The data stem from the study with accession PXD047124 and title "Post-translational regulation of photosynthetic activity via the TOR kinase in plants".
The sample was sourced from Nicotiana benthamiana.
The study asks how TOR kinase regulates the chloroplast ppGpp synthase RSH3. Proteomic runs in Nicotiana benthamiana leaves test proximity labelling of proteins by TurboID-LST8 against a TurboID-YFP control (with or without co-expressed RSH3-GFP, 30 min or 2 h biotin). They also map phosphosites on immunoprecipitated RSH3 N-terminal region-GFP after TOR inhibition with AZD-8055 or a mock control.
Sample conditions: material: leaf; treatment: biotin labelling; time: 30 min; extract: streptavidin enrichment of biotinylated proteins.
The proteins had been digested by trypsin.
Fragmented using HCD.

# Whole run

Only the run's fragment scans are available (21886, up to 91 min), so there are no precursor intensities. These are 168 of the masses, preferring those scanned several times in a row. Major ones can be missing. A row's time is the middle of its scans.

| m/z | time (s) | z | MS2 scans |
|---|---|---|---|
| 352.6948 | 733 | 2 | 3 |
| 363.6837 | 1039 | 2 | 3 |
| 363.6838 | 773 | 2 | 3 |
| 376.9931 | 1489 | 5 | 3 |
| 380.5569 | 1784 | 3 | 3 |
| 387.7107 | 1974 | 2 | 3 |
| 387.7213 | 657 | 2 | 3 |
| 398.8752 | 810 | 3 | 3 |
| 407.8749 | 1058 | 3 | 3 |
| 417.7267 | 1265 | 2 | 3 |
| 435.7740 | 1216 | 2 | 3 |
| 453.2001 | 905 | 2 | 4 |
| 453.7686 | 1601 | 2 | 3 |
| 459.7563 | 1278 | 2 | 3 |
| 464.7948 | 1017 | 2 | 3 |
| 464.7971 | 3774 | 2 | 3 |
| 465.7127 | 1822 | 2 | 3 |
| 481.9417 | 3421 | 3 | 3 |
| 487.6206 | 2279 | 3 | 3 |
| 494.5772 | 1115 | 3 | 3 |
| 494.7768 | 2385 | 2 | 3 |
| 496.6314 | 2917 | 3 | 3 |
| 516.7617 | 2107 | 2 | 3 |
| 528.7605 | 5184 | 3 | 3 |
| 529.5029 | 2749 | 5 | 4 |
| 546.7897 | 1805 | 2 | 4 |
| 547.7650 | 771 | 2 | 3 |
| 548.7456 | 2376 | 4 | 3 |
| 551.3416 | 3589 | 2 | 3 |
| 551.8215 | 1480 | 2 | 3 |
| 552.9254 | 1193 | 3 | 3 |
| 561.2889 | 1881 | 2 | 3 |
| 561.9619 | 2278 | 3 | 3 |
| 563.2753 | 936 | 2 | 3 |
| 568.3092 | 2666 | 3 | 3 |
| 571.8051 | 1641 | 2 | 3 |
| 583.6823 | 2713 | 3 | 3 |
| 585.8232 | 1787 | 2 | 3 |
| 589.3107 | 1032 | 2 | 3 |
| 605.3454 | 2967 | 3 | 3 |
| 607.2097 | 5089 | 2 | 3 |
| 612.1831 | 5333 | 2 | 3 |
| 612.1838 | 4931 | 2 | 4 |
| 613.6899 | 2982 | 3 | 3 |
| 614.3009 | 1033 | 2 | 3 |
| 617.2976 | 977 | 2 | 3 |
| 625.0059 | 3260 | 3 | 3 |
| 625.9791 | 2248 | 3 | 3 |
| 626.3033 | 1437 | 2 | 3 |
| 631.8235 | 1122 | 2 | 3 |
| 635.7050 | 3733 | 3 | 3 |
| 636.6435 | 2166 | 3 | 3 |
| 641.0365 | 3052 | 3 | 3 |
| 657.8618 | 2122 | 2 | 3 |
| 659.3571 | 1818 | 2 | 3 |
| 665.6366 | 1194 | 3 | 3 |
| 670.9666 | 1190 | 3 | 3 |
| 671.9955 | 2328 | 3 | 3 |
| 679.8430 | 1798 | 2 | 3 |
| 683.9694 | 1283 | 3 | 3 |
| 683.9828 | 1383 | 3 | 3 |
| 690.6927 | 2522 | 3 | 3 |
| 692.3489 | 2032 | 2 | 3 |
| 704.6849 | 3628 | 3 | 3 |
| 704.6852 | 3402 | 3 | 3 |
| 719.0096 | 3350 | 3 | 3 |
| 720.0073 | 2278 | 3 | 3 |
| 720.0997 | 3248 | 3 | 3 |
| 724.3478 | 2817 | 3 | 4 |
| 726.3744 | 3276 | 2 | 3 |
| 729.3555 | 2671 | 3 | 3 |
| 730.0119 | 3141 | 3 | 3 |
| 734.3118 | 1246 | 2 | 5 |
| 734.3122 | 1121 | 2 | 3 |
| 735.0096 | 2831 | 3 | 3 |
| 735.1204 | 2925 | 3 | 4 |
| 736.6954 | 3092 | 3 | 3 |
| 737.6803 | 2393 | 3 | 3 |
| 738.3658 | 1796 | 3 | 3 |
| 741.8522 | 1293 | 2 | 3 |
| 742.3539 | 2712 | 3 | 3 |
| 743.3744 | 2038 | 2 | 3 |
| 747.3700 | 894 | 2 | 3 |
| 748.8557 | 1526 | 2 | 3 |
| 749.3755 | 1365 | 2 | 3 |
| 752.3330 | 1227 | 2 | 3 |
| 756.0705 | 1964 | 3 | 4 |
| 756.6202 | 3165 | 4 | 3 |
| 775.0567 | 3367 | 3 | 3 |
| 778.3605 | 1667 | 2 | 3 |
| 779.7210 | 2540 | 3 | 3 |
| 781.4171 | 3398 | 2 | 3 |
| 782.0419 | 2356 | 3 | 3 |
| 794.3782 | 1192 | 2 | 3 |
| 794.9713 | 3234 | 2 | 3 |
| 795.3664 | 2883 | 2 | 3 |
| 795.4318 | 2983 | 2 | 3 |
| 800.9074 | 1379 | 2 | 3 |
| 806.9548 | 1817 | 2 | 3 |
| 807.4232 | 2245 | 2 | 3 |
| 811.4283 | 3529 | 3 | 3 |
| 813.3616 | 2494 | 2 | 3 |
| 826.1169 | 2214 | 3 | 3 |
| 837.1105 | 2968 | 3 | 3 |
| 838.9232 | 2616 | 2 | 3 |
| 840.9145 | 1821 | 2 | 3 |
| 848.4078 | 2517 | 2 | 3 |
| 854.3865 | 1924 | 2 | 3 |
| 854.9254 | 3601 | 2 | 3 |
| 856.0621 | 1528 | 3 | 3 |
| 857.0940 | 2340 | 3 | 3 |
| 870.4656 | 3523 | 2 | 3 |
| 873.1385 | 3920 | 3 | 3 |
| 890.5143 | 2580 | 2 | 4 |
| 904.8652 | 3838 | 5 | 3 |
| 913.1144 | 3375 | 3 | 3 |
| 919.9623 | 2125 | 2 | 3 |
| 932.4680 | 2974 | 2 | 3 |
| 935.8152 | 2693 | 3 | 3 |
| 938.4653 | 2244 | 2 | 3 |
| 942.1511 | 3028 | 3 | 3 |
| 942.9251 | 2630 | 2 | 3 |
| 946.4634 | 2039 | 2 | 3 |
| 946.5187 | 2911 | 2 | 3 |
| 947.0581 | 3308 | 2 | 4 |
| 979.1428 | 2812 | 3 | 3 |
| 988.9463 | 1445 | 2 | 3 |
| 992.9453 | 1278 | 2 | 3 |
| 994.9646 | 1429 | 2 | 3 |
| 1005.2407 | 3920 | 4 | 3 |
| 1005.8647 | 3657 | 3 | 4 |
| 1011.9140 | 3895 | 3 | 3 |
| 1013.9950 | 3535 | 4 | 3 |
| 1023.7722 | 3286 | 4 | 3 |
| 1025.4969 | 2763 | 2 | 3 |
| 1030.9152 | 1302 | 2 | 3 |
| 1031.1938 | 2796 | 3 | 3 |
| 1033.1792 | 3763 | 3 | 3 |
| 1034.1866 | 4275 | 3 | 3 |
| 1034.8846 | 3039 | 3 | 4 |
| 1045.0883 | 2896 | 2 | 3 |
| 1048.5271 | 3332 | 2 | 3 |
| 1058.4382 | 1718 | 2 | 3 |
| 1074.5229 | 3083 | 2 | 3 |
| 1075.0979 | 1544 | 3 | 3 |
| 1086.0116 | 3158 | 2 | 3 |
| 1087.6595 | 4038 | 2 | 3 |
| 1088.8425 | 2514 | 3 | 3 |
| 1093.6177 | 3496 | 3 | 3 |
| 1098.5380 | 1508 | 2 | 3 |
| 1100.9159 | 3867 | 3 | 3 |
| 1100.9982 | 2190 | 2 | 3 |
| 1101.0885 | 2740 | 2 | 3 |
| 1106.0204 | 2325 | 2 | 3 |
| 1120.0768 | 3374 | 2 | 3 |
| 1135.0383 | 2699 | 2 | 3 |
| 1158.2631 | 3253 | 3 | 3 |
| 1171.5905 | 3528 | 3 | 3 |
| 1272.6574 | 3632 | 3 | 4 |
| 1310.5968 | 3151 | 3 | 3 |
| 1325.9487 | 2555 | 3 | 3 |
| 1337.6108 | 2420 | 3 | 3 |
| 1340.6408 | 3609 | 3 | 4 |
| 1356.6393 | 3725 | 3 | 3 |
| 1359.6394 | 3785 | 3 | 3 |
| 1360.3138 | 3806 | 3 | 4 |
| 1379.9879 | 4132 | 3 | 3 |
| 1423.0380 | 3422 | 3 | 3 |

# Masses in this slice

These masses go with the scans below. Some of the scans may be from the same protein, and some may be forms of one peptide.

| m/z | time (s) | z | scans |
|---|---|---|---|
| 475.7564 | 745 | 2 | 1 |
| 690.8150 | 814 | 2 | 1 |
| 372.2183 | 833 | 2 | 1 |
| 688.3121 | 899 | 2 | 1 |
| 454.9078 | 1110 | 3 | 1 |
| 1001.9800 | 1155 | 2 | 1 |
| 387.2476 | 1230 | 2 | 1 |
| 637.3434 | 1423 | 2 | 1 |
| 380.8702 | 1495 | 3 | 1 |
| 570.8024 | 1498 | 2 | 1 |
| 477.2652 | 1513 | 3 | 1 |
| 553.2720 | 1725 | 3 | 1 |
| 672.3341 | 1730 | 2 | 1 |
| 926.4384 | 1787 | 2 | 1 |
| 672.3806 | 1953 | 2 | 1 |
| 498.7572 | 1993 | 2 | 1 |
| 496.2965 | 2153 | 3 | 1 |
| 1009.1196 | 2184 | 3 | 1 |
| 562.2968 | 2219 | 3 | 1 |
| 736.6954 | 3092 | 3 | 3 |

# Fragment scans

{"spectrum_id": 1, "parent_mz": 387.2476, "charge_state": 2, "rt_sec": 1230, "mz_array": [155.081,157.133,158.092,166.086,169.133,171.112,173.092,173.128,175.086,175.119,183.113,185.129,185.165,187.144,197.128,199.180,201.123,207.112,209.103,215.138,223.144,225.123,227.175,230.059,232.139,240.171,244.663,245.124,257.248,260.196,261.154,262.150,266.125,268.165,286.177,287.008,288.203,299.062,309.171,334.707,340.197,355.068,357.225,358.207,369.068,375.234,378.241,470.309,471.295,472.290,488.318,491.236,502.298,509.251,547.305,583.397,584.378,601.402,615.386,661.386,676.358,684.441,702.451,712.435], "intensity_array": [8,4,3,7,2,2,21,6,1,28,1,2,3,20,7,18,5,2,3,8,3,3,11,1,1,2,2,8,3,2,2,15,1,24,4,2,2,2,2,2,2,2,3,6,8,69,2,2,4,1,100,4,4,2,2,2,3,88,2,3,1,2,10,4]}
Best hit: ATLLLSR (almost certain)
Annotated peaks:
b2-H2O 155.081
y1-NH3 158.092
b2 173.092
internal-LS-CO 173.128
y1 175.119
internal-LS-H2O 183.113
internal-TL-CO 187.144
internal-TL-H2O 197.128
internal-LL-CO 199.180
internal-LS 201.123
internal-TL 215.138
internal-LL 227.175
y4++ 244.663
y2-NH3 245.124
y2 262.150
b3-H2O 268.165
b3 286.177
y3-H2O 357.225
y3-NH3 358.207
y3 375.234
parent-H2O++ 378.241
y4-H2O 470.309
y4-NH3 471.295
y4 488.318
y5-H2O 583.397
y5-NH3 584.378
y5 601.402
y6-H2O 684.441
y6 702.451

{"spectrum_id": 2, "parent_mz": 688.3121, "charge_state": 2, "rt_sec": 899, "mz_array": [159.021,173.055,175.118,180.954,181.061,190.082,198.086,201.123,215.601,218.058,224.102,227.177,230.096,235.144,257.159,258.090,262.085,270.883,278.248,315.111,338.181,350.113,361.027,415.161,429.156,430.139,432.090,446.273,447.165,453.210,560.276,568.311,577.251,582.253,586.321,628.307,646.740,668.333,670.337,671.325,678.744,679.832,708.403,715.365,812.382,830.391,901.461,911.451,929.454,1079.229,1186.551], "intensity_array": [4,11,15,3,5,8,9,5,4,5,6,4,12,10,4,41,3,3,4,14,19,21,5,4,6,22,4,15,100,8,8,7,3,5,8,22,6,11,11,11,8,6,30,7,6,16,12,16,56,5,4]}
Best hit: KQETVEDVPC[Carbamidomethyl]GN (almost certain)
Annotated peaks:
y2-NH3 173.055
y2 190.082
internal-TV 201.123
internal-C[Carbamidomethyl]G 218.058
internal-PC[Carbamidomethyl]-CO 230.096
b2 257.159
internal-PC[Carbamidomethyl] 258.090
internal-PC[Carbamidomethyl]G 315.111
y3 350.113
y4-H2O 429.156
y4-NH3 430.139
y4 447.165
b5-H2O 568.311
b5 586.321
b6 715.365
b7-H2O 812.382
b7 830.391
a8 901.461
b8-H2O 911.451
b8 929.454
b10 1186.551

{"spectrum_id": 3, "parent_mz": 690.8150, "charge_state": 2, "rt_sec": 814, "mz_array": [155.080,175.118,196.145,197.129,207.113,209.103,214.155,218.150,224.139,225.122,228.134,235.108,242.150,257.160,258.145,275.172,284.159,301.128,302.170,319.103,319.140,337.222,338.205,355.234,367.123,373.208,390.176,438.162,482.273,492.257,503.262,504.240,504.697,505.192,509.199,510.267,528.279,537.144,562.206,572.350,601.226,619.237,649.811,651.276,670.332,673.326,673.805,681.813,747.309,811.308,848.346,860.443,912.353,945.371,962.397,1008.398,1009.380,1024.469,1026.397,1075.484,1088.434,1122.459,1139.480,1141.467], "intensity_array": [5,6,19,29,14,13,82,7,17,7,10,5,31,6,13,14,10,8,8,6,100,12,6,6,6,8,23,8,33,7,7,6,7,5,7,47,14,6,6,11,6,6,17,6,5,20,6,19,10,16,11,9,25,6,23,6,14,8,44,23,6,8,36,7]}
Best hit: QIINTC[Carbamidomethyl]M[Oxidation]NDQK (almost certain)
Annotated peaks:
a2 214.155
b2-H2O 224.139
b2-NH3 225.122
b2 242.150
y2-H2O 257.160
y2-NH3 258.145
y2 275.172
b3-H2O 337.222
b3-NH3 338.205
b3 355.234
y4 504.240
y8-H2O++ 504.697
y8-NH3++ 505.192
internal-C[Carbamidomethyl]M[Oxidation]ND 537.144
y5 651.276
parent-H2O++ 681.813
y6-CH4SO 747.309
y6 811.308
y7 912.353
y8-CH4SO 962.397
y8-NH3 1009.380
y8 1026.397
y9-CH4SO 1075.484
y9-NH3 1122.459
y9 1139.480

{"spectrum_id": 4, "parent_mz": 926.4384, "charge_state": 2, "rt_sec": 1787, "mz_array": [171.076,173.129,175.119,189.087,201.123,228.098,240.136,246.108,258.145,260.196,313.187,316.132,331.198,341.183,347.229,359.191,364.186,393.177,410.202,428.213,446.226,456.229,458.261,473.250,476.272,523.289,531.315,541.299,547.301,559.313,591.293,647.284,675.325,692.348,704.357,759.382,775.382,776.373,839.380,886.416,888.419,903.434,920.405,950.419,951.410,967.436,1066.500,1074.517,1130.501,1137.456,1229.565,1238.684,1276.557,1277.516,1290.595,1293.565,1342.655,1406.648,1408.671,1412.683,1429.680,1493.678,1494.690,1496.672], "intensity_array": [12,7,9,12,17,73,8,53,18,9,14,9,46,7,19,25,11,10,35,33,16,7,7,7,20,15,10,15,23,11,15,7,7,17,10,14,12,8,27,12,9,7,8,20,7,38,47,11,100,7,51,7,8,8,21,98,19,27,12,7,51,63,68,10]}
Best hit: STGISLYYQM[Oxidation]TDESLK (almost certain)
Annotated peaks:
b2-H2O 171.076
internal-IS-CO 173.129
b2 189.087
internal-IS 201.123
b3-H2O 228.098
internal-GIS-H2O 240.136
b3 246.108
internal-GIS 258.145
y2 260.196
a4 331.198
b4-H2O 341.183
y3 347.229
b4 359.191
internal-SLY 364.186
b5-H2O 428.213
b5 446.226
y4-H2O 458.261
y4 476.272
a6 531.315
b6-H2O 541.299
b6 559.313
y5 591.293
y10++ 647.284
y6-NH3 675.325
y6 692.348
b7-H2O 704.357
y7-CH4SO 775.382
y7 839.380
y8-NH3 950.419
y8 967.436
y9-CH4SO 1066.500
y9 1130.501
y10-CH4SO 1229.565
y10 1293.565
y11-CH4SO 1342.655
y11 1406.648
y12-CH4SO 1429.680
y12 1493.678
y12 isotope 1494.690

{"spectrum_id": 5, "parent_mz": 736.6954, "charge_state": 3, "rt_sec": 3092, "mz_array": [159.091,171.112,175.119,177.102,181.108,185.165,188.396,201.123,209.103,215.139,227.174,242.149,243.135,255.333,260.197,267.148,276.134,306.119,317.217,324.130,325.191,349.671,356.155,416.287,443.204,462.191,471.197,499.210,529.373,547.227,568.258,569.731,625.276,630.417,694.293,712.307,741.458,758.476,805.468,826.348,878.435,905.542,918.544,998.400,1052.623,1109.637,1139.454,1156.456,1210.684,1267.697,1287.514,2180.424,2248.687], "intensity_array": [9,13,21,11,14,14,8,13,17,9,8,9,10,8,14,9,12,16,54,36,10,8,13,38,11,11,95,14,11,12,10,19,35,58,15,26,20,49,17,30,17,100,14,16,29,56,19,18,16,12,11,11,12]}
Best hit: no confident match

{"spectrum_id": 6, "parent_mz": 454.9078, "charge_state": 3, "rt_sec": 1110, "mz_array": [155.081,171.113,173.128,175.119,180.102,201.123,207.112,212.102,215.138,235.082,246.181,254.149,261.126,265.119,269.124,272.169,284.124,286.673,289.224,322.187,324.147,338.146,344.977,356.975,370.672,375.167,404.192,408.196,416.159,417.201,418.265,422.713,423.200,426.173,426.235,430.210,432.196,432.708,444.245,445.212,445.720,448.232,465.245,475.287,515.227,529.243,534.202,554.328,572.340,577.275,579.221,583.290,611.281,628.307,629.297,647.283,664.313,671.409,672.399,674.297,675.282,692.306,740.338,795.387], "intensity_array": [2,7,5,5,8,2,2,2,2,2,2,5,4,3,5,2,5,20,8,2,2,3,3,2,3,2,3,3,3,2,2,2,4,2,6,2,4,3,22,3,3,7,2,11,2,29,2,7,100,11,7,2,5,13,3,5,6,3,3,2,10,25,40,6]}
Best hit: IM[Oxidation]GPNYVPGEK[Methyl]K (more likely than not) or IM[Oxidation]GPNYVPGEKK[Methyl] (less likely) or IM[Oxidation]GPNYVPGE[Methyl]KK (less likely)
Annotated peaks under the best match:
internal-GP 155.081
y3-NH3++ 201.123
internal-PN 212.102
b3-CH4SO 254.149
b2 261.126
internal-GPN 269.124
internal-PGE 284.124
y5++ 286.673
y2 289.224
internal-PNY 375.167
internal-M[Oxidation]GPN 416.159
y3 418.265
internal-PGEK[Methyl] 426.235
b5-CH4SO 465.245
y4 475.287
b5 529.243
y5-H2O 554.328
y5 572.340
b6-CH4SO 628.307
a6 664.313
y6 671.409
b6-H2O 674.297
b6-NH3 675.282
b6 692.306

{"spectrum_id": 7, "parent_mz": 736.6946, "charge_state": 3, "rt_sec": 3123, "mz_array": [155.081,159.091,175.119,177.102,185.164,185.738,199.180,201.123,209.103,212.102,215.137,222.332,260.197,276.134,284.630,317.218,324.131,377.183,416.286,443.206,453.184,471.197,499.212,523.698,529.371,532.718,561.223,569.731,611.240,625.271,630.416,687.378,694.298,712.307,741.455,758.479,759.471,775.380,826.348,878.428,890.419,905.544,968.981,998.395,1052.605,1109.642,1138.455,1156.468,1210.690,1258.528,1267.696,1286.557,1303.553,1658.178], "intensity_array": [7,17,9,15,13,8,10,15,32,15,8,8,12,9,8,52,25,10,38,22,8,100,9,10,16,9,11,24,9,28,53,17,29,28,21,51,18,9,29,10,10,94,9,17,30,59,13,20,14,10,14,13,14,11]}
Best hit: HADFPGSS[Formyl]NGTGFFQTIVGLK (highly likely)
Annotated peaks:
internal-PG 155.081
b2 209.103
internal-TI 215.137
y2 260.197
internal-FQ 276.134
b5++ 284.630
y3 317.218
b3 324.131
internal-FQT 377.183
y4 416.286
a4 443.206
b4-H2O 453.184
b4 471.197
y5 529.371
b12-H2O++ 569.731
b6 625.271
y6 630.416
b7-H2O 694.298
b7 712.307
y7-NH3 741.455
y7 758.479
y8 905.544
b10 998.395
y9 1052.605
y10 1109.642
b12-H2O 1138.455
b12 1156.468
y11 1210.690
y12 1267.696
b13 1303.553

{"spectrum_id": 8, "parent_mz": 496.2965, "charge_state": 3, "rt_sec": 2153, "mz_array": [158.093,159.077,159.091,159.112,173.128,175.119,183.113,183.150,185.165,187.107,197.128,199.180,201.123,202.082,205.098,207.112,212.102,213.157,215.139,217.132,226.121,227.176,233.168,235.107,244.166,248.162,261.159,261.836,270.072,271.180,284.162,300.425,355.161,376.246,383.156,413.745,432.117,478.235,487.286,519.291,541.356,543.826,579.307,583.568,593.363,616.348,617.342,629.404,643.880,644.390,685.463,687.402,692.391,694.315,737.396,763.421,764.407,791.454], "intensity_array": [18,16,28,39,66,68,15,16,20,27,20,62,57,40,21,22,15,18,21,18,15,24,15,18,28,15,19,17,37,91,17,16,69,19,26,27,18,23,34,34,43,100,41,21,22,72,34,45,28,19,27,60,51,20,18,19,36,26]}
Best hit: ISTVLFAVDIRPR (almost certain)
Annotated peaks:
y1-NH3 158.093
a2 173.128
y1 175.119
b2-H2O 183.113
b2 201.123
y4++ 271.180
b3-H2O 284.162
y7++ 413.745
y8++ 487.286
y4 541.356
y9++ 543.826
y10++ 593.363
y11++ 643.880
y12++ 687.402

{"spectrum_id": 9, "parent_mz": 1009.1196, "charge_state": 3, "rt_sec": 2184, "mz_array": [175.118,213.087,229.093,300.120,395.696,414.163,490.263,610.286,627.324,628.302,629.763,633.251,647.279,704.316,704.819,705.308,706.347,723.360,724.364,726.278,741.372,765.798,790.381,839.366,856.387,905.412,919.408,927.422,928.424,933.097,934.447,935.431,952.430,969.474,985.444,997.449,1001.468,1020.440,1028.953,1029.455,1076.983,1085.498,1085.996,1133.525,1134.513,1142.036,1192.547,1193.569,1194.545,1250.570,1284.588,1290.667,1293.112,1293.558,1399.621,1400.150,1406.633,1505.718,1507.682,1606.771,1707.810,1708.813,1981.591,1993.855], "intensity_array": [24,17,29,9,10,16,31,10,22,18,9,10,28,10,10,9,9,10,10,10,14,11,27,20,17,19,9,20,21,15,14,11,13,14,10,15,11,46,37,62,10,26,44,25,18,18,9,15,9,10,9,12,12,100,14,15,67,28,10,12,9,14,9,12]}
Best hit: GGNPDSNTLISDM[Oxidation]TTVIC[Carbamidomethyl]LDDYHSLDR (almost certain)
Annotated peaks:
y1 175.118
internal-PD 213.087
b3 229.093
internal-PDS 300.120
y6++ 395.696
internal-NPDS 414.163
y4 490.263
y5-NH3 610.286
y5 627.324
y10++ 647.279
b8-NH3 726.278
y6 790.381
b9-NH3 839.366
b9 856.387
y7 905.412
y15-NH3++ 919.408
y24+++ 933.097
b10-NH3 952.430
b10 969.474
y16++ 985.444
y8 1020.440
y17++ 1028.953
y17++ isotope 1029.455
y18-NH3++ 1076.983
y18++ 1085.498
y18++ isotope 1085.996
y9 1133.525
y19++ 1142.036
y20++ 1192.547
y22-NH3++ 1284.588
y22++ 1293.112
y10 1293.558
y11 1406.633
y12 1505.718
y13 1606.771
y14 1707.810
y14 isotope 1708.813

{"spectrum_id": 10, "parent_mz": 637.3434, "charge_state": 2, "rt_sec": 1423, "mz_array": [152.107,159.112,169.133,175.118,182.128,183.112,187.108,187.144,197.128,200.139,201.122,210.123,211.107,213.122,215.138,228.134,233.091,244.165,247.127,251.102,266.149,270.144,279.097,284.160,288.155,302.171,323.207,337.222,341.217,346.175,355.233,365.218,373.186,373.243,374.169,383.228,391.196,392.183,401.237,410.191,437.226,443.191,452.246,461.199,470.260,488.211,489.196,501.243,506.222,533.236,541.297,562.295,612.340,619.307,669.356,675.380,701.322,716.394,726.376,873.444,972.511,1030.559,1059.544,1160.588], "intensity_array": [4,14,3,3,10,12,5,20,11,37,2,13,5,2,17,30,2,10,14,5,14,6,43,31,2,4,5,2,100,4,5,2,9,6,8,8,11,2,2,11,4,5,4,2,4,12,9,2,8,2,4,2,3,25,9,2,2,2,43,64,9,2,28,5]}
Best hit: LTSVFGGAAEPPK (almost certain)
Annotated peaks:
internal-SV-CO 159.112
internal-SV 187.108
a2 187.144
b2-H2O 197.128
b2 215.138
y2 244.165
internal-TSV-H2O 270.144
b3-H2O 284.160
internal-TSV 288.155
b3 302.171
y3-H2O 323.207
y3 341.217
a4 373.243
b4-H2O 383.228
internal-SVFG 391.196
b4 401.237
y9++ 437.226
y4-H2O 452.246
y4 470.260
y5 541.297
y7 669.356
y8 726.376
y9 873.444
y10 972.511
y11 1059.544
y12 1160.588

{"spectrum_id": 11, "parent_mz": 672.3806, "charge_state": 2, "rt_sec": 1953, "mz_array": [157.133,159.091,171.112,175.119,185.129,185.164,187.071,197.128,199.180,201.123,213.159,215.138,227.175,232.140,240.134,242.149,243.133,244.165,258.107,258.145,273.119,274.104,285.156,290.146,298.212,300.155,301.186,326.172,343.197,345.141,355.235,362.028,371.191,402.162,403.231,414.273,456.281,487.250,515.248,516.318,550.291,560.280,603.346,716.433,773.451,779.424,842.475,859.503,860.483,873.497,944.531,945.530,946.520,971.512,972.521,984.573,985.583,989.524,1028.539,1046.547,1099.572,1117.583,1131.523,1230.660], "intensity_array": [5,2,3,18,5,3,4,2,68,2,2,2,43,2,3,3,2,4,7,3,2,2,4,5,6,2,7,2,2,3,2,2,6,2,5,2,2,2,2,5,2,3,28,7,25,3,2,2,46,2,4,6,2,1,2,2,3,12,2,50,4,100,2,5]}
Best hit: LLAGESGISLIDR (almost certain)
Annotated peaks:
internal-LA-CO 157.133
internal-GI 171.112
y1 175.119
internal-LA 185.129
internal-GE 187.071
a2 199.180
internal-IS 201.123
b2 227.175
internal-SGI-H2O 240.134
internal-LAG 242.149
internal-AGE 258.107
internal-SGI 258.145
y2-NH3 273.119
internal-GES 274.104
y2 290.146
b3 298.212
internal-AGES 345.141
b4 355.235
internal-LAGE 371.191
y3 403.231
y4 516.318
y11-H2O++ 550.291
y5 603.346
y6 716.433
y7 773.451
y8-H2O 842.475
y8 860.483
y9-H2O 971.512
y9-H2O isotope 972.521
y9 989.524
y10-H2O 1028.539
y10 1046.547
y11-H2O 1099.572
y11 1117.583
y12 1230.660

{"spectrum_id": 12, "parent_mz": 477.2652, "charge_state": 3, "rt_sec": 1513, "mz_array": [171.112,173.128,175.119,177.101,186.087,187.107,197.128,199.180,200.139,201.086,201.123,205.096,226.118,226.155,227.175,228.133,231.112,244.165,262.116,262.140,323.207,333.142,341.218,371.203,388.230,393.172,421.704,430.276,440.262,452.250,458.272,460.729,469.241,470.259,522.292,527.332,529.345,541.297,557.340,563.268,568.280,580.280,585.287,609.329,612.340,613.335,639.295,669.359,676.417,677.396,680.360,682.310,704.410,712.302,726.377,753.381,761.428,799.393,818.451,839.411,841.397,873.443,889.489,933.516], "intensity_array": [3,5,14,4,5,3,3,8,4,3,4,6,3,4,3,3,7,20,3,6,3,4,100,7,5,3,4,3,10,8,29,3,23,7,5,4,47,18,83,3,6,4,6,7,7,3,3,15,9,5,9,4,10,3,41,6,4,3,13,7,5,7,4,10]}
Relative to scan 10, this peptide measures about 156.10 Da heavier. Shared peaks include scan 10's y2, y3, y4, y5, y7, y8 and y9. Shifted by that mass: that scan's b3 to 458.272 (b4 here), b4 to 557.340 (b5 here).
Best hit: RLTSVFGGAAEPPK (almost certain)
Annotated peaks:
y3++ 171.112
internal-FG-CO 177.101
internal-GGA 186.087
internal-SV 187.107
internal-AE 201.086
internal-FG 205.096
y2-H2O 226.155
y2 244.165
internal-FGG 262.116
y3-H2O 323.207
y3 341.218
a4 430.276
b4-H2O 440.262
y4-H2O 452.250
b4 458.272
y4 470.259
a5 529.345
y5 541.297
b5 557.340
y6 612.340
y7 669.359
a6 676.417
b6 704.410
y8 726.377
b7 761.428
b8 818.451
y9 873.443
b9 889.489

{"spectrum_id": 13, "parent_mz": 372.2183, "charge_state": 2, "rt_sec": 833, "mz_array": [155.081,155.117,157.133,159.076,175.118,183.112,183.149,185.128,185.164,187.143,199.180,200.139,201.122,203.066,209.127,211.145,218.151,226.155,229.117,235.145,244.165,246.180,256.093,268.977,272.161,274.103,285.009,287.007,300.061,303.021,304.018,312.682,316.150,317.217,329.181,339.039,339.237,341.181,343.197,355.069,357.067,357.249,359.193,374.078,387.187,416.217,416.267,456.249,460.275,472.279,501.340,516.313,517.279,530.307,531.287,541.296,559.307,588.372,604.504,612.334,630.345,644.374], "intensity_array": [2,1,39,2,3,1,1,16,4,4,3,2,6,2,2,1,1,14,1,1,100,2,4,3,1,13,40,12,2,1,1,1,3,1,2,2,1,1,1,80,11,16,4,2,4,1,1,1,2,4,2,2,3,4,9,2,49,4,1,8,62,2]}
Best hit: LASDLPK (almost certain)
Annotated peaks:
a2 157.133
internal-AS 159.076
internal-LP-CO 183.149
b2 185.128
internal-DL-CO 201.122
internal-SD 203.066
internal-LP 211.145
y2-H2O 226.155
internal-DL 229.117
y2 244.165
internal-ASD-H2O 256.093
b3 272.161
internal-ASD 274.103
internal-SDL 316.150
y3-H2O 339.237
y3 357.249
a4 359.193
b4 387.187
y4 472.279
y5-H2O 541.296
y5 559.307
y6-H2O 612.334
y6 630.345

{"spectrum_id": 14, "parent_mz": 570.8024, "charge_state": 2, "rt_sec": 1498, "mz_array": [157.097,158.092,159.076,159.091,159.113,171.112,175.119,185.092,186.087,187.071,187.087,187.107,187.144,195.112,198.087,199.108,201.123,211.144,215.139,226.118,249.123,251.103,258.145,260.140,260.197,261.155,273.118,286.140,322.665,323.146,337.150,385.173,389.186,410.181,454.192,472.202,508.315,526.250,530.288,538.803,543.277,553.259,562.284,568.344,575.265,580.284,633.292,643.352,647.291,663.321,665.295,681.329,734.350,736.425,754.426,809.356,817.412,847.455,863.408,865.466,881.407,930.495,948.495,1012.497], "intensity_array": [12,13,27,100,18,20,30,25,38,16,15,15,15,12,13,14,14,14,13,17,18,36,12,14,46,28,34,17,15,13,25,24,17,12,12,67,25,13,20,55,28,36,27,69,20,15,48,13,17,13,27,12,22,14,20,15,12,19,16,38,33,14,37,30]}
Best hit: KM[Oxidation]ELDTFLK (almost certain)
Annotated peaks:
y2 260.197
y4 508.315
parent-CH4SO++ 538.803
parent-NH3++ 562.284
b5 633.292
y6 736.425
b7-CH4SO 817.412
y7-H2O 847.455
y7 865.466
b7 881.407
b8-CH4SO 930.495
y8 1012.497

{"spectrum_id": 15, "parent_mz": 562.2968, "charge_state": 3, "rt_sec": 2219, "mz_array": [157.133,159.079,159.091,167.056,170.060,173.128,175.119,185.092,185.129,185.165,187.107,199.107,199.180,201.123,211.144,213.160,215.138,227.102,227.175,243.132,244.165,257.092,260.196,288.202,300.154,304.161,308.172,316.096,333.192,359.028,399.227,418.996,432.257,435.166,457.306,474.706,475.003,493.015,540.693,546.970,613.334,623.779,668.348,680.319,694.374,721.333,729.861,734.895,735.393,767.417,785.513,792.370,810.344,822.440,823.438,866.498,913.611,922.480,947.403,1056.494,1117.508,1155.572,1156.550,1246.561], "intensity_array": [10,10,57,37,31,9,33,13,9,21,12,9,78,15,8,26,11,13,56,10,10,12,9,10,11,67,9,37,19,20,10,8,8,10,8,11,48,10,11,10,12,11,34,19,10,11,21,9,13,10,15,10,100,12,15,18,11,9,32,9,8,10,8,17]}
Best hit: ILVIEGLHPMYDER (more likely than not) or ILVIEGLHPM[Oxidation]FDER (less likely)
Annotated peaks under the best match:
y1 175.119
a2 199.180
b2 227.175
internal-IEG 300.154
y2 304.161
internal-GLH 308.172
internal-VIEG 399.227
y10++ 623.779
y11++ 680.319
y12++ 729.861
y6 810.344
y7 947.403
y9 1117.508
y10 1246.561

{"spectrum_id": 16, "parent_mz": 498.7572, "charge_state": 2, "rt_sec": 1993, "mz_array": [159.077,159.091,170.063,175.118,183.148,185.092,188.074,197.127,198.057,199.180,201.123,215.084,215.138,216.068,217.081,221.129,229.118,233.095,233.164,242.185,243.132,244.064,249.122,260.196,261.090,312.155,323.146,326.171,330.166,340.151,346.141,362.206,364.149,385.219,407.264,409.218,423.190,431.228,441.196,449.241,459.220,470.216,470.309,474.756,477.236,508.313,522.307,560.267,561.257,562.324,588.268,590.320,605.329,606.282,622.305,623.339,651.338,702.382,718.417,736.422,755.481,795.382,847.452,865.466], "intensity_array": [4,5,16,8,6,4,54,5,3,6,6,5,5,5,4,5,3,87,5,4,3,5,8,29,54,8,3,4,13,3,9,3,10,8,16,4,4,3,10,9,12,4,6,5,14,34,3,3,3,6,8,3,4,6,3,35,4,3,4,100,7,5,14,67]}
Relative to scan 14, this peptide measures about 144.09 Da lighter. The peaks in common include that scan's y2, y4, y6 and y7.
Best hit: MELDTFLK (almost certain)
Annotated peaks:
internal-LD-CO 201.123
internal-EL-CO 215.138
internal-DT 217.081
internal-TF-CO 221.129
internal-LD 229.118
a2 233.095
y2-H2O 242.185
internal-EL 243.132
internal-TF 249.122
y2 260.196
b2 261.090
internal-LDT-H2O 312.155
internal-LDT 330.166
internal-DTF-H2O 346.141
internal-TFL 362.206
internal-DTF 364.149
y3 407.264
internal-LDTF 477.236
y4 508.313
y5-H2O 605.329
y5 623.339
y6-H2O 718.417
y6 736.422
y7-H2O 847.452
y7 865.466

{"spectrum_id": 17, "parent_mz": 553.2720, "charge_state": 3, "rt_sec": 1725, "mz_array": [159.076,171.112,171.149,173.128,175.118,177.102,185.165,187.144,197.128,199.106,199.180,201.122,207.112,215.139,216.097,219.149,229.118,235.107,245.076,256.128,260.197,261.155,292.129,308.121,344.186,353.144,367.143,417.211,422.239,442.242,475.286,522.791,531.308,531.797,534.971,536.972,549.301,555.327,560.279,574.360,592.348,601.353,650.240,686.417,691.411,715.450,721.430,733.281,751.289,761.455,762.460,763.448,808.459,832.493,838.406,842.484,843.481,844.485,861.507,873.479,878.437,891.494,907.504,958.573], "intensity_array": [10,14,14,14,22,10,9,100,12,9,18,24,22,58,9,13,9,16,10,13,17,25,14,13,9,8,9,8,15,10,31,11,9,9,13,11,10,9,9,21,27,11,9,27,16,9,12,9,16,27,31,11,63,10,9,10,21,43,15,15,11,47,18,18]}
Best hit: YQDENTVSFVTLNK (almost certain)
Annotated peaks:
y2 261.155
b2 292.129
y4 475.286
y5 574.360
b5 650.240
y6 721.430
b6-H2O 733.281
b6 751.289
y7 808.459

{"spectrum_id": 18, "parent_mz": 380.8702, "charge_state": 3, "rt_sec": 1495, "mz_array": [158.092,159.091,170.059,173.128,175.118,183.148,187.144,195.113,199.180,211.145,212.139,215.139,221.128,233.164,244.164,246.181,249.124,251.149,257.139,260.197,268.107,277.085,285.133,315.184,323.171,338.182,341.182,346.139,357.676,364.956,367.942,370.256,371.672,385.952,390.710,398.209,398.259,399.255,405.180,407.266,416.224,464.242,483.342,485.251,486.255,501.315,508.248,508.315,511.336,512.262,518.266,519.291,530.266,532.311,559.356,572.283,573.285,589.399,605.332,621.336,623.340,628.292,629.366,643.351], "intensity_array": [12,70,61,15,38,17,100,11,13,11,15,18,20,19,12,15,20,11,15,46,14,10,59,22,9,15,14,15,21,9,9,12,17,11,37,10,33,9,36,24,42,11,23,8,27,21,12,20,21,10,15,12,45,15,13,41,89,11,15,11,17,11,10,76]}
Compared with scan 16, the neutral mass is about 144.09 Da heavier. Recurring here: scan 16's y2, y3, y4 and y5. Moved by the same mass: scan 16's b2 to 405.180 (b3 here).
Best hit: KM[Oxidation]ELDTFLK (highly likely)
Annotated peaks:
b2-CH4SO 212.139
y2 260.197
b3-CH4SO 341.182
b3 405.180
y3 407.266
y4 508.315
b4 518.266
y5-H2O 605.332
y5 623.340

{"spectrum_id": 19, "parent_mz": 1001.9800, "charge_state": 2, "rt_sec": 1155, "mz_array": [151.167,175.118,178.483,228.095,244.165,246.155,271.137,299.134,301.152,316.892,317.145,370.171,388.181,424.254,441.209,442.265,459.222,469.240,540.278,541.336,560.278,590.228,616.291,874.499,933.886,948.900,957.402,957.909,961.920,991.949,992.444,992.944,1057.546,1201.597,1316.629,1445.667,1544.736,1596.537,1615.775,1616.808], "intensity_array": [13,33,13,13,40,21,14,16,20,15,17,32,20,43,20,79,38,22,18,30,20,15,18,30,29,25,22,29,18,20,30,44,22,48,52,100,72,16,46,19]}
Best hit: ASSAAAVEDGSSQETAVPTPK (almost certain)
Annotated peaks:
b3-H2O 228.095
y2 244.165
b4-H2O 299.134
internal-SAAA 301.152
b4 317.145
b5-H2O 370.171
b5 388.181
y4-H2O 424.254
b6-H2O 441.209
y4 442.265
b6 459.222
b7-H2O 540.278
y5 541.336
y10 1057.546
y12 1201.597
y13 1316.629
y14 1445.667
y15 1544.736
y16 1615.775

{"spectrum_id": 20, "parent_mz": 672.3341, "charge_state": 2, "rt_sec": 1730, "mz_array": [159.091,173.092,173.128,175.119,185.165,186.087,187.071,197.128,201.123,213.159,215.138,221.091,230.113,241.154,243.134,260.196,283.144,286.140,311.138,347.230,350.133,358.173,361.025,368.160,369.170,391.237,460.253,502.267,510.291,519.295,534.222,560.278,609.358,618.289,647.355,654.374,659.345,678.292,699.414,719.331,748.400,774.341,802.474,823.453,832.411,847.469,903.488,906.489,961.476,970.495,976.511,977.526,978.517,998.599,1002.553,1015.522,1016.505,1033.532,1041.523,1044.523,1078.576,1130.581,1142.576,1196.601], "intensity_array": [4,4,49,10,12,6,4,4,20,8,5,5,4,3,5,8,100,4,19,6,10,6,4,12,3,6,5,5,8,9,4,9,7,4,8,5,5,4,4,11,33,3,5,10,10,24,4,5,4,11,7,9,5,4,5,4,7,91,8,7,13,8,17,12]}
Best hit: FYGEVTQQMLK (almost certain)
Annotated peaks:
internal-GE 187.071
internal-YG 221.091
internal-TQ 230.113
y2 260.196
a2 283.144
internal-GEV 286.140
b2 311.138
internal-YGE 350.133
internal-TQQ 358.173
b3 368.160
y3 391.237
y4-NH3 502.267
y4 519.295
y5 647.355
y6 748.400
y7 847.469
y8 976.511
y9-H2O 1015.522
y9-NH3 1016.505
y9 1033.532
y10 1196.601
Probable second peptide in the scan: TVTAM[Oxidation]DVVYSLK, charge 2, m/z 671.85; its peaks: b2 201.123, y3 347.230, y4 510.291, y5 609.358, y7 823.453, y8 970.495, y9 1041.523, y10 1142.576

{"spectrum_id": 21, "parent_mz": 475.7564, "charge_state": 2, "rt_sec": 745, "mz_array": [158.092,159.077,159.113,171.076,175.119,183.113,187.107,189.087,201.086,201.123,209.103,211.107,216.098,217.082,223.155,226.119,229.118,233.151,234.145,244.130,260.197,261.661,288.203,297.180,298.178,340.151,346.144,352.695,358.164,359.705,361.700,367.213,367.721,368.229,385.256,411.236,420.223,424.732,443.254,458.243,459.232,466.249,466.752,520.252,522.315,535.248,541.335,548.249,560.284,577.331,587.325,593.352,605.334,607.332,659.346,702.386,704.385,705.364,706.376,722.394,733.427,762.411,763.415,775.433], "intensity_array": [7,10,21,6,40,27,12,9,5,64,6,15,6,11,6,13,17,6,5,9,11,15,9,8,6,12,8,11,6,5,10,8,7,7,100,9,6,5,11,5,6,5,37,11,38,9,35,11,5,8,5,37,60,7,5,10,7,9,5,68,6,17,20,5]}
Best hit: EVEAHPIR (almost certain)
Annotated peaks:
y1-NH3 158.092
y1 175.119
internal-EA 201.086
a2 201.123
internal-AH 209.103
b2-H2O 211.107
b2 229.118
y4++ 261.661
y2 288.203
y5++ 297.180
b3-H2O 340.151
y6-H2O++ 352.695
b3 358.164
y6++ 361.700
y3-NH3 368.229
y3 385.256
y7++ 411.236
parent-H2O++ 466.752
y4 522.315
b5-H2O 548.249
y5 593.352
y6-H2O 704.385
y6-NH3 705.364
y6 722.394

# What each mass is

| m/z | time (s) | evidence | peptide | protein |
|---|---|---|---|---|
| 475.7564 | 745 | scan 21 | EVEAHPIR | Elongation factor 2 (A0A1U7YHJ7) |
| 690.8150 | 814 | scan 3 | QIINTC[Carbamidomethyl]M[Oxidation]NDQK | Elongation factor 2 (A0A1U7YHJ7) |
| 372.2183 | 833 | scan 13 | LASDLPK | Elongation factor 2 (A0A1U7YHJ7) |
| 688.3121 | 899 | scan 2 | KQETVEDVPC[Carbamidomethyl]GN | Elongation factor 2 (A0A1U7YHJ7) |
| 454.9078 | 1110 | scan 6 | IM[Oxidation]GPNYVPGEK[Methyl]K (site uncertain) | Elongation factor 2 (A0A1U7YHJ7) |
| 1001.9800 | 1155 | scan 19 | ASSAAAVEDGSSQETAVPTPK | a variant or close relative of ACT domain-containing protein ACR (A0A1U7VCY6) |
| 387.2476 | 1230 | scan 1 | ATLLLSR | Vacuolar cation/proton exchanger (A0A1U7V760) |
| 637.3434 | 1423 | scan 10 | LTSVFGGAAEPPK | Phosphoribulokinase (A0A1S3X711) |
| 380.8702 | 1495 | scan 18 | KM[Oxidation]ELDTFLK | atp1 |
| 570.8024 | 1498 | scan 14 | KM[Oxidation]ELDTFLK | atp1 |
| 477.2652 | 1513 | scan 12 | RLTSVFGGAAEPPK | Phosphoribulokinase (A0A1S3X711) |
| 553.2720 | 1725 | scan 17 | YQDENTVSFVTLNK | LOW QUALITY PROTEIN: elongation factor 1-gamma 2-like (A0A1S3XNA5) |
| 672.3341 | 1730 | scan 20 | FYGEVTQQMLK | Phosphoribulokinase (A0A1S3X711) |
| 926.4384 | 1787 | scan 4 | STGISLYYQM[Oxidation]TDESLK | Elongation factor 2 (A0A1U7YHJ7) |
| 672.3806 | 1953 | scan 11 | LLAGESGISLIDR | 3-oxoacyl-[acyl-carrier-protein] synthase I, chloroplastic (A0A1U7YQU4) |
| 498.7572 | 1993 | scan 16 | MELDTFLK | atp1 |
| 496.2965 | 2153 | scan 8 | ISTVLFAVDIRPR | Omega-hydroxypalmitate O-feruloyl transferase (A0A1U7XYC0) |
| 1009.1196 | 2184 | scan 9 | GGNPDSNTLISDM[Oxidation]TTVIC[Carbamidomethyl]LDDYHSLDR | Phosphoribulokinase (A0A1S3X711) |
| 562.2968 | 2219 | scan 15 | ILVIEGLHPMYDER (uncertain) | Phosphoribulokinase (A0A1S3X711), if the peptide is right |
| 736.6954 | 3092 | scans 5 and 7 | HADFPGSS[Formyl]NGTGFFQTIVGLK | a variant or close relative of Phosphoribulokinase (A0A1S3X711) |

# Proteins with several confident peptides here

- Scans 2, 3, 4, 6, 13 and 21: 6 peptides of Elongation factor 2 (LOC104247157, A0A1U7YHJ7, Nicotiana sylvestris). These scans cover residues 72-87, 281-291, 411-422, 439-450, 472-479 and 497-503 of its 850 residues.
- Scans 7, 9, 10, 12 and 20: 5 peptides of Phosphoribulokinase (LOC107761746, A0A1S3X711, Nicotiana tabacum) or of its close relatives. Scan 15 may belong here too.
- Scans 14, 16 and 18: 2 peptides of ATP synthase subunit alpha (atp1, Q5M9V4, Nicotiana tabacum). These scans cover residues 494-502 of its 509 residues.